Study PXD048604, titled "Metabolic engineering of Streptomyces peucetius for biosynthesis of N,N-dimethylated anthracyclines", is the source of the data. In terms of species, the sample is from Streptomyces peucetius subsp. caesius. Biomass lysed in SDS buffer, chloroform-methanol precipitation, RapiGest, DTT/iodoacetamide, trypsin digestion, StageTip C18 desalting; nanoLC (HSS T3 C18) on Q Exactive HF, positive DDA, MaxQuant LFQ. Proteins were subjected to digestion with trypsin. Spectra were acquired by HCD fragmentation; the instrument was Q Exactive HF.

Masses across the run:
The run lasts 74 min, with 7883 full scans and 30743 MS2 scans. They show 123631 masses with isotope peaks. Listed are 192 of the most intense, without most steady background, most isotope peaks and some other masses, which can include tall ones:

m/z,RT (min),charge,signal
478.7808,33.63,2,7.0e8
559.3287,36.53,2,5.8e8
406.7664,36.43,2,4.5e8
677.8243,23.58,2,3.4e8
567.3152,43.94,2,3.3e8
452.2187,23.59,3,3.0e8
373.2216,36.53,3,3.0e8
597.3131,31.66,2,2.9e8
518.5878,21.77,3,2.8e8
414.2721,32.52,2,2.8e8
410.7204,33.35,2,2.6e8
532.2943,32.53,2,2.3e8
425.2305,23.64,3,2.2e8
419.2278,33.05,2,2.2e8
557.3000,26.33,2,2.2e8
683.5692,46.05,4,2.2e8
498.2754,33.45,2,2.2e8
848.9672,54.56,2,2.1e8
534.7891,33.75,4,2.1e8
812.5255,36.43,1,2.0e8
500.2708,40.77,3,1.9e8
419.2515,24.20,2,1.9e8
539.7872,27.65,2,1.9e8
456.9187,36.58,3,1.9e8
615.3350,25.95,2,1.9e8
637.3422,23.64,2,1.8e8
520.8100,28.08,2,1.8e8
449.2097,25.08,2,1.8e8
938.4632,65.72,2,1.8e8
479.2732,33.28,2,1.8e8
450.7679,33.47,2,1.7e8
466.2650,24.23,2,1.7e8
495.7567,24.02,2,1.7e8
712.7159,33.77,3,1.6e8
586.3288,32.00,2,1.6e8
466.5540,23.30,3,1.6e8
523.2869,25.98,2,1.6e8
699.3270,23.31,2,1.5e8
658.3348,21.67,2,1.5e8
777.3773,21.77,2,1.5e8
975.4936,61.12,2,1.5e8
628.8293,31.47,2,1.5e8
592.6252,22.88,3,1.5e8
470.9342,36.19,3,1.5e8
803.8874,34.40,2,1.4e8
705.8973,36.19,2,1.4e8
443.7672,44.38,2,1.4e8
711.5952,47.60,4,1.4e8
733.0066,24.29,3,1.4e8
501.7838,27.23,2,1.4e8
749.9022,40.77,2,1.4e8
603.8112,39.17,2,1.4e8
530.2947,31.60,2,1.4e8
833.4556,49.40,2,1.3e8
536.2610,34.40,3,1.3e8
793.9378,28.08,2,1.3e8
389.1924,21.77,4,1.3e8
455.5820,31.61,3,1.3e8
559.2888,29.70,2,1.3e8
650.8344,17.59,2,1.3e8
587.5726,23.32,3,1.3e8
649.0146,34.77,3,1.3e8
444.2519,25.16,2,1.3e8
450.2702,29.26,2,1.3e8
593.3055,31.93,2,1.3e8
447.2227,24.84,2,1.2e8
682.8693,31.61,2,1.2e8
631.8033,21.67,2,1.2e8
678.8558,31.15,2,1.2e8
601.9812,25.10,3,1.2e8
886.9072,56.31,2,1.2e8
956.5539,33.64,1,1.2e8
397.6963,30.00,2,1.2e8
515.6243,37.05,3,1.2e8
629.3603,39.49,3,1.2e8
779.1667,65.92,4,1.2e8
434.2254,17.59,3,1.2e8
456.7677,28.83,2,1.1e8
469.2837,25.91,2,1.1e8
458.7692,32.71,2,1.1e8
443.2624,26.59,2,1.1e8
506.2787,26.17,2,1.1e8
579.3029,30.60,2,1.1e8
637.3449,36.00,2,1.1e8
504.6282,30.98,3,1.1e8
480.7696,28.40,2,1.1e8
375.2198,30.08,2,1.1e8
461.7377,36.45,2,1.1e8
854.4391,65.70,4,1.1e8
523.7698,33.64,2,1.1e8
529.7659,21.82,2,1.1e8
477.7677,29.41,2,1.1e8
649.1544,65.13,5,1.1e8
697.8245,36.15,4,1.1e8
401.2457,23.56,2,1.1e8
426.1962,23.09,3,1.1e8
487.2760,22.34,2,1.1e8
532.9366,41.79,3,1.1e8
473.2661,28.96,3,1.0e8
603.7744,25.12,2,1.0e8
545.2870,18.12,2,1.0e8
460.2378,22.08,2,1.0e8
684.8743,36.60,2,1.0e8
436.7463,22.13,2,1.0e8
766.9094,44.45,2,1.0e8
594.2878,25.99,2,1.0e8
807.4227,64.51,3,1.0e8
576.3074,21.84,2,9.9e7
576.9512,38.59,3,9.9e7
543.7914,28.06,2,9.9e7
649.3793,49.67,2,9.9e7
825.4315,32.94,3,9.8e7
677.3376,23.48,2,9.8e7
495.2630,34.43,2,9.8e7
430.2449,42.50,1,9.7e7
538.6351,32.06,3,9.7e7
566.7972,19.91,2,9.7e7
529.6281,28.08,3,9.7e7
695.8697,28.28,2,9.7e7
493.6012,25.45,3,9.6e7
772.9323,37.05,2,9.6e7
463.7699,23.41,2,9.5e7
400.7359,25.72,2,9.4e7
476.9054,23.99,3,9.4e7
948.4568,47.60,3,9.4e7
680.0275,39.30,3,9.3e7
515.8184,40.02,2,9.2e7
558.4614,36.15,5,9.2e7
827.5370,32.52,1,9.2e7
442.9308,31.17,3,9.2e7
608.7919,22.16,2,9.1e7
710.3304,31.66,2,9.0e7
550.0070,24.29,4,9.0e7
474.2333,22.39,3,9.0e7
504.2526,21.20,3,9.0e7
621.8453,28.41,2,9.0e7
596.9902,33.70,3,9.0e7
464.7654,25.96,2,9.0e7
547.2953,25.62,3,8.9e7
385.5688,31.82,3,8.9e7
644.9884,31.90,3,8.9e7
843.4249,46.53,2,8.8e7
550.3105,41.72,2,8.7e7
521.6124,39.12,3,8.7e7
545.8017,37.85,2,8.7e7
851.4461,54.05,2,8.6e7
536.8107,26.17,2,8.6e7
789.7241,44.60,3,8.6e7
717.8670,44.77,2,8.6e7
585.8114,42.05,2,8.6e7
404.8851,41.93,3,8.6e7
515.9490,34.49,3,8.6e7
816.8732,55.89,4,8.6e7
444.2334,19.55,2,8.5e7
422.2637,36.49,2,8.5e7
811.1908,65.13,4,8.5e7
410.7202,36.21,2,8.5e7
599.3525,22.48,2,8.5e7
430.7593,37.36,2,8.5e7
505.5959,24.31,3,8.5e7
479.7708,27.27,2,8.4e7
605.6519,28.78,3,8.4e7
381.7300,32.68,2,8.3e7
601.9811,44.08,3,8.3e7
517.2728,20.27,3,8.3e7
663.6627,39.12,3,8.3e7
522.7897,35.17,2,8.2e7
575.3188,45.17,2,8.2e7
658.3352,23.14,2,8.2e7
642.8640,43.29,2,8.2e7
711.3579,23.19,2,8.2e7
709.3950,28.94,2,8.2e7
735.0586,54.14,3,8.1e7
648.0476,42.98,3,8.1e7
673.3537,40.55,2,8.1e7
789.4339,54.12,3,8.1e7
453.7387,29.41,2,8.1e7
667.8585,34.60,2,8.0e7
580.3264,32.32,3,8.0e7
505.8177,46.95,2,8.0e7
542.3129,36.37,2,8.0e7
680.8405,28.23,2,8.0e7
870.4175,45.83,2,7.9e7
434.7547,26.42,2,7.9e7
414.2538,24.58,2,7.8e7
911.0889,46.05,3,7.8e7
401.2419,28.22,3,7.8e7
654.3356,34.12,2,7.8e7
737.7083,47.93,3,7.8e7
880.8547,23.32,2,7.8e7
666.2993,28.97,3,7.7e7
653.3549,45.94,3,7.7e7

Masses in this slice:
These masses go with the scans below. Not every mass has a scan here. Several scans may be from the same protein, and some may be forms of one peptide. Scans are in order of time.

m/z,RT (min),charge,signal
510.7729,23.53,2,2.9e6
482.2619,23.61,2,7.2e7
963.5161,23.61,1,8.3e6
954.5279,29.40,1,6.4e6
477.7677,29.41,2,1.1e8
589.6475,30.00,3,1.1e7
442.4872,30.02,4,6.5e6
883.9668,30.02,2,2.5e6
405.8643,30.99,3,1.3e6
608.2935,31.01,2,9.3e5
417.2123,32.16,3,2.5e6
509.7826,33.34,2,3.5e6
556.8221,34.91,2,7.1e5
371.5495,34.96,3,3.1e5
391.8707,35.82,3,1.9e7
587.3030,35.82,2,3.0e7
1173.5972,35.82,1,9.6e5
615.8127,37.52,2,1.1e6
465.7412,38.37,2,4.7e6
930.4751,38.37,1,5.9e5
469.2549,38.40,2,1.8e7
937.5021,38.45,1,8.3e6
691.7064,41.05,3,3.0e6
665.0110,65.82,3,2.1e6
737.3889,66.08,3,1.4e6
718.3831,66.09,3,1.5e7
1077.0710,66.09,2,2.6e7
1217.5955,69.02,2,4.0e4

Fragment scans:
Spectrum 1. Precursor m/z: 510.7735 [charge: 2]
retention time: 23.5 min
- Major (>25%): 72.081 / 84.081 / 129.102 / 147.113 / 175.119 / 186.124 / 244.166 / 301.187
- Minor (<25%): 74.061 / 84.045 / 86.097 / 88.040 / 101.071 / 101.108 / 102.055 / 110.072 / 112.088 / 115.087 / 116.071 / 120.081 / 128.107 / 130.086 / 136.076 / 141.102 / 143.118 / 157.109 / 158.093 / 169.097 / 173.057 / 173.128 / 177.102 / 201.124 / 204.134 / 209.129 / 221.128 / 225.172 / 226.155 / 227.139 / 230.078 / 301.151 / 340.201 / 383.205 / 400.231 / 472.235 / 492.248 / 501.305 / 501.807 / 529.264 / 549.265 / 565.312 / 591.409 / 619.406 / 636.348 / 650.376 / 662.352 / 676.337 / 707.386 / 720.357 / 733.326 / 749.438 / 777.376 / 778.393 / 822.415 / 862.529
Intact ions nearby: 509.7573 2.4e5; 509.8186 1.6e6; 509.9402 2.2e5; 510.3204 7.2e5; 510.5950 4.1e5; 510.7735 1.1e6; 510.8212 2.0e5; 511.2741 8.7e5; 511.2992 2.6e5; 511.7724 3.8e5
Plausible peptides:
  [Carbamidomethyl]-TFKDIDPK	unlikely, 35%
  TFK[Carbamidomethyl]DIDPK	unlikely, 20%
The peaks do not settle the modification site.
From: ABC transporter substrate-binding protein (OGH68_23870, A0ABY6IDD0), if the peptide is right
Peak assignments under the best match: 74.061 T immonium, 84.081 K-NH3 immonium, 86.097 L/I immonium, 88.040 D immonium, 101.108 K immonium, 120.081 F immonium, 129.102 y1-H2O, 130.086 y1-NH3, 147.113 y1, 226.155 y2-H2O, 227.139 y2-NH3, 244.166 y2, 549.265 b4, 662.352 b5, 777.376 b6

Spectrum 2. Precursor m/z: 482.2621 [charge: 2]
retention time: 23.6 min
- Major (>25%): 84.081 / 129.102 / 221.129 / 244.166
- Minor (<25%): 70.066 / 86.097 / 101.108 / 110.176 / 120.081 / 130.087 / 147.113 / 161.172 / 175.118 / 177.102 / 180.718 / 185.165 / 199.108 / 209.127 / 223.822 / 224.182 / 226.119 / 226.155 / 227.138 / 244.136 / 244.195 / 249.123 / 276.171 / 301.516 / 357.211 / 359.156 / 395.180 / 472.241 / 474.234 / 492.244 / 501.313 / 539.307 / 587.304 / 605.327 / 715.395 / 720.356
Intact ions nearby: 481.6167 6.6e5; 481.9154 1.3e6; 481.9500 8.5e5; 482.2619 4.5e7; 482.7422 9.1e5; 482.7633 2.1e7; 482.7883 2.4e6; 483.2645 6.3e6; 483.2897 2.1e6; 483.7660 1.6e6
Plausible peptides:
  TFKDIDPK	confident, 99%
From: ABC transporter substrate-binding protein (OGH68_23870, A0ABY6IDD0)
Peak assignments: 70.066 P immonium, 84.081 K-NH3 immonium, 86.097 L/I immonium, 101.108 K immonium, 120.081 F immonium, 129.102 y1-H2O, 130.087 y1-NH3, 147.113 y1, 221.129 a2, 226.155 y2-H2O, 227.138 y2-NH3, 244.166 y2, 249.123 b2, 276.171 FK internal, 357.211 KDI internal, 472.241 KDID internal, 474.234 b4-H2O, 492.244 b4, 587.304 y5, 605.327 b5, 715.395 y6, 720.356 b6

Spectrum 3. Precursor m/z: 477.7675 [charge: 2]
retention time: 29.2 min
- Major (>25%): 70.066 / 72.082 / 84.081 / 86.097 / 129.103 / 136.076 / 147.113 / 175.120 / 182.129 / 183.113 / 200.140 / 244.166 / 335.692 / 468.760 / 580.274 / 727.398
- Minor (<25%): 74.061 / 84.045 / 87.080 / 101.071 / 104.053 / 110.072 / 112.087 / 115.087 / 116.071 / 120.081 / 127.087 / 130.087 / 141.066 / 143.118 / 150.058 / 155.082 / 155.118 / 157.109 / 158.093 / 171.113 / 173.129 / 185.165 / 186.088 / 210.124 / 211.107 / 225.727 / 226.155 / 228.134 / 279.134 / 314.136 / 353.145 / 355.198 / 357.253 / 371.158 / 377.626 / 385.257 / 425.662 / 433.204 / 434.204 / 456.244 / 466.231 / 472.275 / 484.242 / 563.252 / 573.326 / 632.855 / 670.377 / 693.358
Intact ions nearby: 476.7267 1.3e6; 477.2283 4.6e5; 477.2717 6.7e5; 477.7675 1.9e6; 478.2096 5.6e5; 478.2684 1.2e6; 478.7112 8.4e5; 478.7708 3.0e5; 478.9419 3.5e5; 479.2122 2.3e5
Plausible peptides:
  QVGPTDLPK	confident, 99%
From: ABC transporter substrate-binding protein (OGH68_23870, A0ABY6IDD0)
Peak assignments: 70.066 P immonium, 72.082 V immonium, 74.061 T immonium, 84.045 Q-NH3 immonium, 84.081 K-NH3 immonium, 86.097 L/I immonium, 101.071 a1, 127.087 GP-CO internal, 129.103 y1-H2O, 130.087 y1-NH3, 147.113 y1, 155.082 GP internal, 200.140 a2, 210.124 b2-H2O, 211.107 b2-NH3, 226.155 y2-H2O, 228.134 b2, 244.166 y2, 314.136 PTD internal, 335.692 y6++, 355.198 y7-H2O++, 357.253 y3, 371.158 GPTD internal, 466.231 b5-NH3, 468.760 precursor-H2O++, 472.275 y4, 573.326 y5, 580.274 b6-H2O, 670.377 y6, 693.358 b7-H2O, 727.398 y7

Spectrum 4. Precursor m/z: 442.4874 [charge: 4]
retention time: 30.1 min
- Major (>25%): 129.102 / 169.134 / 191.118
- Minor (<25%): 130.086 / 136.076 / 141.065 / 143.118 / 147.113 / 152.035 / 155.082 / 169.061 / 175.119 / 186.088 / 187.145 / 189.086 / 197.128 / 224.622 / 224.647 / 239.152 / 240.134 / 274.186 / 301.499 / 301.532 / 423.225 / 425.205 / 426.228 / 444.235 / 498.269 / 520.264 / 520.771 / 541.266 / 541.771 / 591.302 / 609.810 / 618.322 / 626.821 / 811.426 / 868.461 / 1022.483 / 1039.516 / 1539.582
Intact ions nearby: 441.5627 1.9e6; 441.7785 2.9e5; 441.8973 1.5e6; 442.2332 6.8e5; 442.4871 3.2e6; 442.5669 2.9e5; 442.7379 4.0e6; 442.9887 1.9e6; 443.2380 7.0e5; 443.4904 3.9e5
Plausible peptides:
  AFGQKPVGNGPYKFEK	probable, 90%
From: ABC transporter substrate-binding protein (OGH68_23870, A0ABY6IDD0)
Peak assignments: 129.102 y1-H2O, 130.086 y1-NH3, 136.076 Y immonium, 147.113 y1, 191.118 a2, 423.225 y3, 520.264 y9++, 520.771 y9++ isotope, 609.810 y11-NH3++, 618.322 y11++, 811.426 y6, 868.461 y7, 1022.483 y9-NH3, 1039.516 y9

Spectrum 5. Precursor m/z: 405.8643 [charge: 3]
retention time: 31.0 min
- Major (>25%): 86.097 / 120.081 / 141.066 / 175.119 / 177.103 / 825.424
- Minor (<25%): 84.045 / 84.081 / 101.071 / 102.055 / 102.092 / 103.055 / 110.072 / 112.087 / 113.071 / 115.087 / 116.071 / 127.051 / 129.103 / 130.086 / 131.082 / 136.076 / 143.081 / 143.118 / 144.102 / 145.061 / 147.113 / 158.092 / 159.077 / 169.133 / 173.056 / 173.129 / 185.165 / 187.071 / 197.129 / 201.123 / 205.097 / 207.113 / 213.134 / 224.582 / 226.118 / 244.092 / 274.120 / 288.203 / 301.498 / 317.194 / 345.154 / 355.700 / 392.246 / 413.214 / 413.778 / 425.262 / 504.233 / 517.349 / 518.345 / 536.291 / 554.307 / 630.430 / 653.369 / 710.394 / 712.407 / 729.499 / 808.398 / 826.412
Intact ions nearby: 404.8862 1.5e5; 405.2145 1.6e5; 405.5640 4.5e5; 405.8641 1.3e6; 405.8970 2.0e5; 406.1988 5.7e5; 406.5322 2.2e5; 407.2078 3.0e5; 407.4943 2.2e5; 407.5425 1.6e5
Plausible peptides:
  ADGFDGVEHLR	confident, 99%
Peak assignments: 84.045 E-H2O immonium, 86.097 L/I immonium, 102.055 E immonium, 110.072 H immonium, 112.087 R-NH3 immonium, 120.081 F immonium, 145.061 DG-CO internal, 158.092 y1-NH3, 159.077 a2, 173.056 DG internal, 175.119 y1, 177.103 GF-CO internal, 187.071 b2, 205.097 GF internal, 213.134 y3++, 244.092 b3, 288.203 y2, 355.700 y6++, 413.214 y7++, 425.262 y3, 536.291 y4-H2O, 554.307 y4, 653.369 y5, 710.394 y6, 808.398 y7-NH3, 825.424 y7

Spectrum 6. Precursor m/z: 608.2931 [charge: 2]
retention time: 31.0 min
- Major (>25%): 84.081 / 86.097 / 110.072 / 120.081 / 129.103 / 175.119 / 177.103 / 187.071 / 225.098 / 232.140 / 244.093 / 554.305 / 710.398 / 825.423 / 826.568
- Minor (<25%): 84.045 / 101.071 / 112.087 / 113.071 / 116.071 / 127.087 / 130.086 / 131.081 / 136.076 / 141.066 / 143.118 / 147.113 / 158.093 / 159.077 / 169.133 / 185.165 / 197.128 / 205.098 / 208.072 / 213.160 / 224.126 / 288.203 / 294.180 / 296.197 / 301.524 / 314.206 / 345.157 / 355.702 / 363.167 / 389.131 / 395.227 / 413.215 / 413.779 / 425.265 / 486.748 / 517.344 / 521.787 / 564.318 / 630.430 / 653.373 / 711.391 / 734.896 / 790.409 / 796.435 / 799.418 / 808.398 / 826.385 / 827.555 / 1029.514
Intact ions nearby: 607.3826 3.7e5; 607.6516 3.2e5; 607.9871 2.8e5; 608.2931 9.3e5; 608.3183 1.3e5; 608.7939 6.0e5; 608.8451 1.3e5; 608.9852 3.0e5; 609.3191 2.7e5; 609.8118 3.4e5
The same neutral mass as scan 5, at another charge and at about the same time. Recurring here: scan 5's y2, y3, y4, y5, y6, y6++, y7 and y7++.
Plausible peptides:
  ADGFDGVEHLR	confident, 99%
Peak assignments: 84.045 E-H2O immonium, 86.097 L/I immonium, 110.072 H immonium, 112.087 R-NH3 immonium, 120.081 F immonium, 158.093 y1-NH3, 159.077 a2, 175.119 y1, 177.103 GF-CO internal, 187.071 b2, 205.098 GF internal, 244.093 b3, 288.203 y2, 355.702 y6++, 413.215 y7++, 425.265 y3, 486.748 y8++, 554.305 y4, 653.373 y5, 710.398 y6, 808.398 y7-NH3, 825.423 y7, 1029.514 y9

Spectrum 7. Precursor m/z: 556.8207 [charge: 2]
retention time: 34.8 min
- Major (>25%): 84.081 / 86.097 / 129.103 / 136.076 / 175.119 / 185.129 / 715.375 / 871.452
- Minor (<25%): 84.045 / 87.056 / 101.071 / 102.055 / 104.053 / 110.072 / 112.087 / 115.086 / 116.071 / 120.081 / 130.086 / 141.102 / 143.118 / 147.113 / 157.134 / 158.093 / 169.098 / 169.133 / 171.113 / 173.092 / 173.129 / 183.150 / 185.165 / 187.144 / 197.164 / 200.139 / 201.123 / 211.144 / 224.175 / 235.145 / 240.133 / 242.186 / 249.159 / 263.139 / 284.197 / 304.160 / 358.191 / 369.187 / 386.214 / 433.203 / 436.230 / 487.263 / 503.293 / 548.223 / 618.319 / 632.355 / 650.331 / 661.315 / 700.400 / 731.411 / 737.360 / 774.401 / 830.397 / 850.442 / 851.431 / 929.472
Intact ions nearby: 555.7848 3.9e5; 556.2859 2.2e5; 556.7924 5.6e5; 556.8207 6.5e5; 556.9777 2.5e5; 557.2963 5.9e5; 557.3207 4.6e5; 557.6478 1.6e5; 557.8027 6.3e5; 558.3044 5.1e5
Plausible peptides:
  KLPLIDEER	confident, 99%
Peak assignments: 84.045 E-H2O immonium, 84.081 K-NH3 immonium, 86.097 L/I immonium, 102.055 E immonium, 112.087 R-NH3 immonium, 158.093 y1-NH3, 175.119 y1, 224.175 b2-H2O, 242.186 b2, 304.160 y2, 433.203 y3, 436.230 y7++, 661.315 y5, 774.401 y6, 871.452 y7
Probable co-eluting peptide: VYLSYTPGGR/2 at m/z 556.79, with 263.139 b2, 386.214 y4, 487.263 y5, 737.360 y7, 850.442 y8

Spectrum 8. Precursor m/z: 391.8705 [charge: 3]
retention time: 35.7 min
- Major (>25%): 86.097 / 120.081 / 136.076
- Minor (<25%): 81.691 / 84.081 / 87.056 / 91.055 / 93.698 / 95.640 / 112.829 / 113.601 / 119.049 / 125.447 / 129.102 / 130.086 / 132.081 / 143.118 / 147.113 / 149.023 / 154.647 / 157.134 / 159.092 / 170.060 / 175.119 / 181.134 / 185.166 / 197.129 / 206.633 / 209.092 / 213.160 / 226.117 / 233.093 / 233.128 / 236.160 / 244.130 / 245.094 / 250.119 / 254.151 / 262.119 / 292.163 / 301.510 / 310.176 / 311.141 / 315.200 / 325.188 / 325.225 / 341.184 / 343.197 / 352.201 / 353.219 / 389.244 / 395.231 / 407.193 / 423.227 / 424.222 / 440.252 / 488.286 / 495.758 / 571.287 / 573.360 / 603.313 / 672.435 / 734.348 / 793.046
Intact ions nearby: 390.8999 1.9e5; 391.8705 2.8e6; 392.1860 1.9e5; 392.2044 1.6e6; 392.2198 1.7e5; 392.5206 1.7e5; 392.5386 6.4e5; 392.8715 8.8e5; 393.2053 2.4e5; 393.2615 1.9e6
Plausible peptides:
  DKVPYFNYK	confident, 99%
From: ABC transporter substrate-binding protein (OGH68_23870, A0ABY6IDD0)
Peak assignments: 84.081 K-NH3 immonium, 87.056 N immonium, 120.081 F immonium, 129.102 y1-H2O, 130.086 y1-NH3, 136.076 Y immonium, 147.113 y1, 197.129 VP internal, 226.117 b2-H2O, 244.130 b2, 262.119 FN internal, 292.163 y2-H2O, 310.176 y2, 311.141 YF internal, 315.200 a3, 325.188 b3-H2O, 325.225 KVP internal, 343.197 b3, 407.193 y3-NH3, 423.227 b4-NH3, 424.222 y3, 440.252 b4, 488.286 KVPY internal, 571.287 y4, 603.313 b5, 734.348 y5

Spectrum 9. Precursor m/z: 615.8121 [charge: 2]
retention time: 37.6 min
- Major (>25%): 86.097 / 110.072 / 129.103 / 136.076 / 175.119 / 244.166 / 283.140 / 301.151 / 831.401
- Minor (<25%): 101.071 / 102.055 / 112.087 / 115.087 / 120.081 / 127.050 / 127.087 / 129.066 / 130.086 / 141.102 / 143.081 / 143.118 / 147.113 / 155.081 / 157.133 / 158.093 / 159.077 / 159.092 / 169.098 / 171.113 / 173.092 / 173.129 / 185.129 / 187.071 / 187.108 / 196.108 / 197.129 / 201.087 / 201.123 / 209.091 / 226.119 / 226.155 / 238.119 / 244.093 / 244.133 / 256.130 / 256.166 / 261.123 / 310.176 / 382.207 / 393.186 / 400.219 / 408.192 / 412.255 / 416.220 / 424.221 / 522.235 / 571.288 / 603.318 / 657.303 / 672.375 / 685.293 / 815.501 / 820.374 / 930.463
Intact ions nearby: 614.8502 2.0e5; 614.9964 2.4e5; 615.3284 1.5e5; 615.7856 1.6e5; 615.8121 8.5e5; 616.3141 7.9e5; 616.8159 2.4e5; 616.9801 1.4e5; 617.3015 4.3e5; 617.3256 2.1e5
Plausible peptides:
  DK[Carbamidomethyl]VPYFNYK	possible, 45%
  [Carbamidomethyl]-DKVPYFNYK	unlikely, 20%
  D[Carbamidomethyl]KVPYFNYK	unlikely, 10%
The peaks do not settle the modification site.
From: ABC transporter substrate-binding protein (OGH68_23870, A0ABY6IDD0), if the peptide is right
Peak assignments under the best match: 120.081 F immonium, 129.103 y1-H2O, 130.086 y1-NH3, 136.076 Y immonium, 147.113 y1, 283.140 b2-H2O, 301.151 b2, 310.176 y2, 382.207 b3-H2O, 400.219 b3, 408.192 PYF internal, 424.221 y3, 522.235 PYFN internal, 571.288 y4, 831.401 y6, 930.463 y7

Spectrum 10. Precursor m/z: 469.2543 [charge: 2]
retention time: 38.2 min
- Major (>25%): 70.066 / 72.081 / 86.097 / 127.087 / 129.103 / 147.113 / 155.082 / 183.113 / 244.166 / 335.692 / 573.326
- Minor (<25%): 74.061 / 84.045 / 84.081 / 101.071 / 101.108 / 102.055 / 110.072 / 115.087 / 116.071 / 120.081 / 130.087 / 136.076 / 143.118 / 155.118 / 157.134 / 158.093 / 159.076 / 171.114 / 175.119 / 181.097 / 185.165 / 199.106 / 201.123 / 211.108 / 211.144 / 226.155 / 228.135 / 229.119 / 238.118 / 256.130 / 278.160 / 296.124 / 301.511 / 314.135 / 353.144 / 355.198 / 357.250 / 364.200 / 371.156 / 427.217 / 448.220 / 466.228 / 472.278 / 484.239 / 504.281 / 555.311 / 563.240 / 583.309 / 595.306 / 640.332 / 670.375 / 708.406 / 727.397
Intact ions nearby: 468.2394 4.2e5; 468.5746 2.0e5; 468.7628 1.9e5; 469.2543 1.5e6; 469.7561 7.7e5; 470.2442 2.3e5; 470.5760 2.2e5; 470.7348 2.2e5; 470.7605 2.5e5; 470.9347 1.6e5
Compared with scan 3, the neutral mass is about 17.03 Da lighter. The peaks in common include scan 3's y1, y2, y3, y4, y5, y6, y6++ and y7. Moved by the same mass: that scan's b2 to 211.108.
Plausible peptides:
  [Gln->pyro-Glu]-QVGPTDLPK	confident, 99%
From: ABC transporter substrate-binding protein (OGH68_23870, A0ABY6IDD0)
Peak assignments: 70.066 P immonium, 72.081 V immonium, 74.061 T immonium, 84.045 a1, 84.081 K-NH3 immonium, 86.097 L/I immonium, 101.071 Q immonium, 101.108 K immonium, 127.087 GP-CO internal, 129.103 y1-H2O, 130.087 y1-NH3, 147.113 y1, 155.082 GP internal, 171.114 PT-CO internal, 181.097 PT-H2O internal, 183.113 a2, 199.106 PT internal, 201.123 DL-CO internal, 211.108 b2, 211.144 LP internal, 226.155 y2-H2O, 229.119 DL internal, 238.118 GPT-H2O internal, 244.166 y2, 256.130 GPT internal, 278.160 y5-H2O++, 296.124 PTD-H2O internal, 314.135 PTD internal, 335.692 y6++, 355.198 y7-H2O++, 357.250 y3, 364.200 y7++, 371.156 GPTD internal, 427.217 PTDL internal, 448.220 b5-H2O, 466.228 b5, 472.278 y4, 555.311 y5-H2O, 573.326 y5, 670.375 y6, 727.397 y7

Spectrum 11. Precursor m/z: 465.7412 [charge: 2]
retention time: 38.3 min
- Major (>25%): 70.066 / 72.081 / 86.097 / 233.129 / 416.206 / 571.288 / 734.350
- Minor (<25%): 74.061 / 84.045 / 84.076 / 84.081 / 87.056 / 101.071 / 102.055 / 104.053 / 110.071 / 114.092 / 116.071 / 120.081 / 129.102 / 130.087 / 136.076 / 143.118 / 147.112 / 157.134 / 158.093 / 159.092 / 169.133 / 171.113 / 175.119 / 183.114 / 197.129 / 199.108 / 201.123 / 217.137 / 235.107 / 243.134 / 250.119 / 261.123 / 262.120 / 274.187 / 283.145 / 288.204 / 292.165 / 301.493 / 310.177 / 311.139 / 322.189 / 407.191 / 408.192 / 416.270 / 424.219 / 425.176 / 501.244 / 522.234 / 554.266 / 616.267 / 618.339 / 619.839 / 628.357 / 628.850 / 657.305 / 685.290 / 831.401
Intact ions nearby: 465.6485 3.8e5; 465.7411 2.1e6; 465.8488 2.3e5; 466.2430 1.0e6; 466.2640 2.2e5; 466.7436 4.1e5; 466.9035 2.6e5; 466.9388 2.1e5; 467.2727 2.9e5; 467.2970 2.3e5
Against scan 8, the neutral mass is about 243.12 Da lighter. Shared peaks include that scan's y1, y2, y3, y4 and y5. Shifted by that mass: scan 8's b4 to 197.129 (b2 here).
Plausible peptides:
  VPYFNYK	confident, 99%
From: ABC transporter substrate-binding protein (OGH68_23870, A0ABY6IDD0)
Peak assignments: 70.066 P immonium, 72.081 V immonium, 84.081 K-NH3 immonium, 87.056 N immonium, 120.081 F immonium, 129.102 y1-H2O, 130.087 y1-NH3, 136.076 Y immonium, 147.112 y1, 169.133 a2, 197.129 b2, 233.129 PY-CO internal, 261.123 PY internal, 262.120 FN internal, 283.145 YF-CO internal, 292.165 y2-H2O, 310.177 y2, 311.139 YF internal, 407.191 y3-NH3, 408.192 PYF internal, 416.206 y6++, 424.219 y3, 522.234 PYFN internal, 554.266 y4-NH3, 571.288 y4, 734.350 y5, 831.401 y6

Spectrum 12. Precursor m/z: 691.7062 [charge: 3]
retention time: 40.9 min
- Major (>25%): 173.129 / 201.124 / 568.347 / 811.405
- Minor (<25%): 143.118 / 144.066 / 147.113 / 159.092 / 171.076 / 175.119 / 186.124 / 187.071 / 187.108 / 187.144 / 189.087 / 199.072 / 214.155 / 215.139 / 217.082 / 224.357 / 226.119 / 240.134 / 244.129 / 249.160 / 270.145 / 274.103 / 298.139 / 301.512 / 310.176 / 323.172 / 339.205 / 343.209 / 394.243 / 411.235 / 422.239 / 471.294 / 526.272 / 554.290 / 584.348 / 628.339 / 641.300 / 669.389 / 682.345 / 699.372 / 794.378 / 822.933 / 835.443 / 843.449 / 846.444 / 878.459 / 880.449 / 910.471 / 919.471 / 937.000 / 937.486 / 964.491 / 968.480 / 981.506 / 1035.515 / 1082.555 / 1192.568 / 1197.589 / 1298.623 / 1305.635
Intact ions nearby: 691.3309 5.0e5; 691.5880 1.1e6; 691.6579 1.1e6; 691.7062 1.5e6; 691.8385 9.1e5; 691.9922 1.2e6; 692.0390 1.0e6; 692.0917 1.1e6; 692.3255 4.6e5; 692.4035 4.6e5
Plausible peptides:
  TVLN[Deamidated]NTRTPATSFTPPQVK	likely, 80%
  TVLNN[Deamidated]TRTPATSFTPPQVK	unlikely, 10%
The peaks do not settle the modification site.
From: ABC transporter substrate-binding protein (OGH68_23870, A0ABY6IDD0)
Peak assignments under the best match: 147.113 y1, 173.129 a2, 201.124 b2, 270.145 TPA internal, 323.172 PPQ internal, 422.239 PPQV internal, 471.294 y4, 526.272 b10-H2O++, 568.347 y5, 628.339 y12-H2O++, 669.389 y6, 822.933 y15++, 880.449 y16++, 937.000 y17++, 981.506 b9-NH3

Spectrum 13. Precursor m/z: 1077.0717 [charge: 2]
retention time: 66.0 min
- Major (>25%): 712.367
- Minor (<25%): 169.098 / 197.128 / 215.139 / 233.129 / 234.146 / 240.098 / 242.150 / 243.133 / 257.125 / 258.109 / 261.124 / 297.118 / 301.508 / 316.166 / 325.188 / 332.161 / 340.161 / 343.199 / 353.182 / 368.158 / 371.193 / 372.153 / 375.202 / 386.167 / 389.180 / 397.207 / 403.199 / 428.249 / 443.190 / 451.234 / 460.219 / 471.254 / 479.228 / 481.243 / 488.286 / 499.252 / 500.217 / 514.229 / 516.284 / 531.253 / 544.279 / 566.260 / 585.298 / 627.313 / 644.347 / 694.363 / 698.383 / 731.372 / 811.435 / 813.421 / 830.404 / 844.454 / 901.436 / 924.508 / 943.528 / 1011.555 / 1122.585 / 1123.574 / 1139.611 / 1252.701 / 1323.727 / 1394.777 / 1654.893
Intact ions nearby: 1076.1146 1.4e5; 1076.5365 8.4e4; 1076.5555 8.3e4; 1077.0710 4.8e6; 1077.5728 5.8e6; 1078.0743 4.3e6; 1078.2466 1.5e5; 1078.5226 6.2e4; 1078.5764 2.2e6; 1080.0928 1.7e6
Plausible peptides:
  GAIEQPYAAIQSLVPAFYSK	confident, 99%
From: ABC transporter substrate-binding protein (OGH68_23870, A0ABY6IDD0)
Peak assignments: 169.098 PA internal, 197.128 VP internal, 215.139 IE-CO internal, 233.129 PY-CO internal, 234.146 y2, 240.098 EQ-H2O internal, 242.150 b3, 243.133 IE internal, 258.109 EQ internal, 261.124 PY internal, 316.166 PAF internal, 332.161 PYA internal, 343.199 a4, 353.182 b4-H2O, 371.193 b4, 389.180 QPY internal, 397.207 y3, 403.199 PYAA internal, 428.249 QSLV internal, 460.219 QPYA internal, 471.254 a5, 479.228 PAFY internal, 481.243 b5-H2O, 499.252 b5, 516.284 PYAAI internal, 544.279 y4, 566.260 PAFYS internal, 694.363 y6-H2O, 712.367 y6, 811.435 y7, 830.404 b8, 901.436 b9, 924.508 y8, 1011.555 y9, 1122.585 y10-NH3, 1139.611 y10, 1252.701 y11, 1323.727 y12, 1394.777 y13, 1654.893 y15

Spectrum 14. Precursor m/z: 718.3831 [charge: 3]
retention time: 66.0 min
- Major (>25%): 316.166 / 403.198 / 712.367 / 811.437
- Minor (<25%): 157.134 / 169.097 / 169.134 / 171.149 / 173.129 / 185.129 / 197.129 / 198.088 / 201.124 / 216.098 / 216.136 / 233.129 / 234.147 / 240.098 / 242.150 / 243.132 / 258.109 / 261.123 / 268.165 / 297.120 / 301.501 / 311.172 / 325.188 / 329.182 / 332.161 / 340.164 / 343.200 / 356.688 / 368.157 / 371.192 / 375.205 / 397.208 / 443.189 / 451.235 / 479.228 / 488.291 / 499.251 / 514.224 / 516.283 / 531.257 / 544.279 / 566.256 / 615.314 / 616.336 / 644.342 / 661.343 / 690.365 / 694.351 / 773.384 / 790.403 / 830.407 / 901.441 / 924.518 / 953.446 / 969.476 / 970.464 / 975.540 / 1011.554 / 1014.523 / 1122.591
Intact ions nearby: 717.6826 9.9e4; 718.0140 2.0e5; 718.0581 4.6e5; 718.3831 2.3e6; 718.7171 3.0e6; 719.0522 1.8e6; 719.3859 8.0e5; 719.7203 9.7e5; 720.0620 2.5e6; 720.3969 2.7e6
The same neutral mass as scan 13, in a different charge state and at about the same time. The peaks in common include that scan's b9, y2, y3, y4, y6, y7, y8 and y9.
Plausible peptides:
  GAIEQPYAAIQSLVPAFYSK	confident, 99%
From: ABC transporter substrate-binding protein (OGH68_23870, A0ABY6IDD0)
Peak assignments: 157.134 AI-CO internal, 169.097 PA internal, 169.134 VP-CO internal, 173.129 SL-CO internal, 185.129 AI internal, 197.129 VP internal, 198.088 QS-H2O internal, 201.124 SL internal, 216.098 QS internal, 216.136 y2-H2O, 233.129 PY-CO internal, 234.147 y2, 240.098 EQ-H2O internal, 242.150 b3, 243.132 IE internal, 258.109 EQ internal, 261.123 PY internal, 268.165 VPA internal, 311.172 IQS-H2O internal, 316.166 PAF internal, 329.182 IQS internal, 332.161 PYA internal, 343.200 a4, 356.688 y6++, 371.192 b4, 397.208 y3, 403.198 PYAA internal, 479.228 PAFY internal, 499.251 b5, 516.283 PYAAI internal, 544.279 y4, 615.314 y5, 644.342 PYAAIQ internal, 694.351 y6-H2O, 712.367 y6, 811.437 y7, 830.407 b8, 901.441 b9, 924.518 y8, 1011.554 y9, 1014.523 b10, 1122.591 y10-NH3

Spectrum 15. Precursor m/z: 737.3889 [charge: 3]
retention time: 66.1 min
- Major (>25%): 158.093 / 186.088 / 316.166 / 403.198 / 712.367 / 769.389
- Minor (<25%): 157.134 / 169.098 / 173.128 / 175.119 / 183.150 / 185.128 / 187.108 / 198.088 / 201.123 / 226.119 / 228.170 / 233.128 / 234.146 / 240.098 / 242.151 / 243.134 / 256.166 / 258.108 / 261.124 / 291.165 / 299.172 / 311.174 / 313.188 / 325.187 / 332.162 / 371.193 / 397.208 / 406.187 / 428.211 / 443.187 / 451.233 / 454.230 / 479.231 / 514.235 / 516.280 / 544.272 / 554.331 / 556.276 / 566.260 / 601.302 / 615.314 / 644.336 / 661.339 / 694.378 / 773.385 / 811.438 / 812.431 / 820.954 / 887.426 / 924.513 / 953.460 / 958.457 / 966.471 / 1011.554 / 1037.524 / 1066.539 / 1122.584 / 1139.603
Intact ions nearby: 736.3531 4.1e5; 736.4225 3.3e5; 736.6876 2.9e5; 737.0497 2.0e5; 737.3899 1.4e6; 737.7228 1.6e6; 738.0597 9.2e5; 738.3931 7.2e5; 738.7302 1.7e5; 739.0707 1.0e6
Compared with scan 13, the neutral mass is about 57.02 Da heavier. Recurring here: scan 13's y2, y3, y4, y6, y7, y8, y9 and y10. Shifted by that mass: scan 13's b3 to 299.172, b4 to 428.211, b5 to 556.276, b8 to 887.426, b9 to 958.457.
Plausible peptides:
  [Carbamidomethyl]-GAIEQPYAAIQSLVPAFYSK	likely, 75%
From: ABC transporter substrate-binding protein (OGH68_23870, A0ABY6IDD0), if the peptide is right
Peak assignments: 157.134 AI-CO internal, 158.093 a2, 169.098 PA internal, 173.128 SL-CO internal, 185.128 AI internal, 186.088 b2, 201.123 SL internal, 226.119 QP internal, 233.128 PY-CO internal, 234.146 y2, 240.098 EQ-H2O internal, 242.151 IQ internal, 243.134 IE internal, 256.166 AAI internal, 258.108 EQ internal, 261.124 PY internal, 299.172 b3, 313.188 AIQ internal, 316.166 PAF internal, 332.162 PYA internal, 371.193 IEQ internal, 397.208 y3, 403.198 PYAA internal, 428.211 b4, 479.231 PAFY internal, 516.280 PYAAI internal, 544.272 y4, 556.276 b5, 566.260 PAFYS internal, 615.314 y5, 712.367 y6, 811.438 y7, 887.426 b8, 924.513 y8, 958.457 b9, 1011.554 y9, 1122.584 y10-NH3, 1139.603 y10

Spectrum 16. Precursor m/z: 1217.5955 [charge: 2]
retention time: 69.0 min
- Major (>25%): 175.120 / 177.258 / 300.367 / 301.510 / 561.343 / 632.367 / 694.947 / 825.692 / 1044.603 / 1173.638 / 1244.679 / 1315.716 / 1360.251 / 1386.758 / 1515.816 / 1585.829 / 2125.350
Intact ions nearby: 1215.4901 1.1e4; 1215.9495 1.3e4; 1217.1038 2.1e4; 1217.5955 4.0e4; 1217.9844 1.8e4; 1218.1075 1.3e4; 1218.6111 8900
Plausible peptides:
  DVC[Carbamidomethyl]GTTDVAEAAAELADLATATLR	probable, 90%
From: Bifunctional glutamine synthetase adenylyltransferase/adenylyl-removing enzyme (glnE, A0ABY6I7E2)
Peak assignments: 175.120 y1, 561.343 y5, 632.367 y6, 1044.603 y10, 1173.638 y11, 1244.679 y12, 1315.716 y13, 1386.758 y14, 1515.816 y15

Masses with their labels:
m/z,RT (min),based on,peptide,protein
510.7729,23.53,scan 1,[Carbamidomethyl]-TFKDIDPK (only a guess),"ABC transporter substrate-binding protein (A0ABY6IDD0), if the peptide is right"
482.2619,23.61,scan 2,TFKDIDPK,ABC transporter substrate-binding protein (A0ABY6IDD0)
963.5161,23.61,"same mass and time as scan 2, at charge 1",TFKDIDPK,ABC transporter substrate-binding protein (A0ABY6IDD0)
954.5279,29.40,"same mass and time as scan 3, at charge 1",QVGPTDLPK,ABC transporter substrate-binding protein (A0ABY6IDD0)
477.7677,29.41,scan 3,QVGPTDLPK,ABC transporter substrate-binding protein (A0ABY6IDD0)
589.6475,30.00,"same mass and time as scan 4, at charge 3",AFGQKPVGNGPYKFEK,ABC transporter substrate-binding protein (A0ABY6IDD0)
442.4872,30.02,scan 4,AFGQKPVGNGPYKFEK,ABC transporter substrate-binding protein (A0ABY6IDD0)
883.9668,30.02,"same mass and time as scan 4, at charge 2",AFGQKPVGNGPYKFEK,ABC transporter substrate-binding protein (A0ABY6IDD0)
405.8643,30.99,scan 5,ADGFDGVEHLR,-
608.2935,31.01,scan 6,ADGFDGVEHLR,-
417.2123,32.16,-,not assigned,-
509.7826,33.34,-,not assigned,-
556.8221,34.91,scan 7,KLPLIDEER,-
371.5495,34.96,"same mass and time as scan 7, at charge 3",KLPLIDEER,-
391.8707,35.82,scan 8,DKVPYFNYK,ABC transporter substrate-binding protein (A0ABY6IDD0)
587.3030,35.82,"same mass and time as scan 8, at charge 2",DKVPYFNYK,ABC transporter substrate-binding protein (A0ABY6IDD0)
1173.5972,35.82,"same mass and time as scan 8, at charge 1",DKVPYFNYK,ABC transporter substrate-binding protein (A0ABY6IDD0)
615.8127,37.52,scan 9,DK[Carbamidomethyl]VPYFNYK (only a guess),"ABC transporter substrate-binding protein (A0ABY6IDD0), if the peptide is right"
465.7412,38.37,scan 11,VPYFNYK,ABC transporter substrate-binding protein (A0ABY6IDD0)
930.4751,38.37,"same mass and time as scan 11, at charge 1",VPYFNYK,ABC transporter substrate-binding protein (A0ABY6IDD0)
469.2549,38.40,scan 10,[Gln->pyro-Glu]-QVGPTDLPK,ABC transporter substrate-binding protein (A0ABY6IDD0)
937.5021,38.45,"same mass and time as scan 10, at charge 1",[Gln->pyro-Glu]-QVGPTDLPK,ABC transporter substrate-binding protein (A0ABY6IDD0)
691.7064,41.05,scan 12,TVLN[Deamidated]NTRTPATSFTPPQVK (site uncertain),ABC transporter substrate-binding protein (A0ABY6IDD0)
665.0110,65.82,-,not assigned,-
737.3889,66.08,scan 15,[Carbamidomethyl]-GAIEQPYAAIQSLVPAFYSK (uncertain),"ABC transporter substrate-binding protein (A0ABY6IDD0), if the peptide is right"
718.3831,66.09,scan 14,GAIEQPYAAIQSLVPAFYSK,ABC transporter substrate-binding protein (A0ABY6IDD0)
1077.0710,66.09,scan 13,GAIEQPYAAIQSLVPAFYSK,ABC transporter substrate-binding protein (A0ABY6IDD0)
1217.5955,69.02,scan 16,DVC[Carbamidomethyl]GTTDVAEAAAELADLATATLR,glnE

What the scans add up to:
- Scans 2, 3, 4, 8, 10, 11, 12, 13 and 14: 7 peptides of ABC transporter substrate-binding protein (OGH68_23870, A0ABY6IDD0). These scans cover residues 179-187, 206-221, 272-280, 288-315 and 332-350 of its 538 residues. Scans 1, 9 and 15 may belong here too.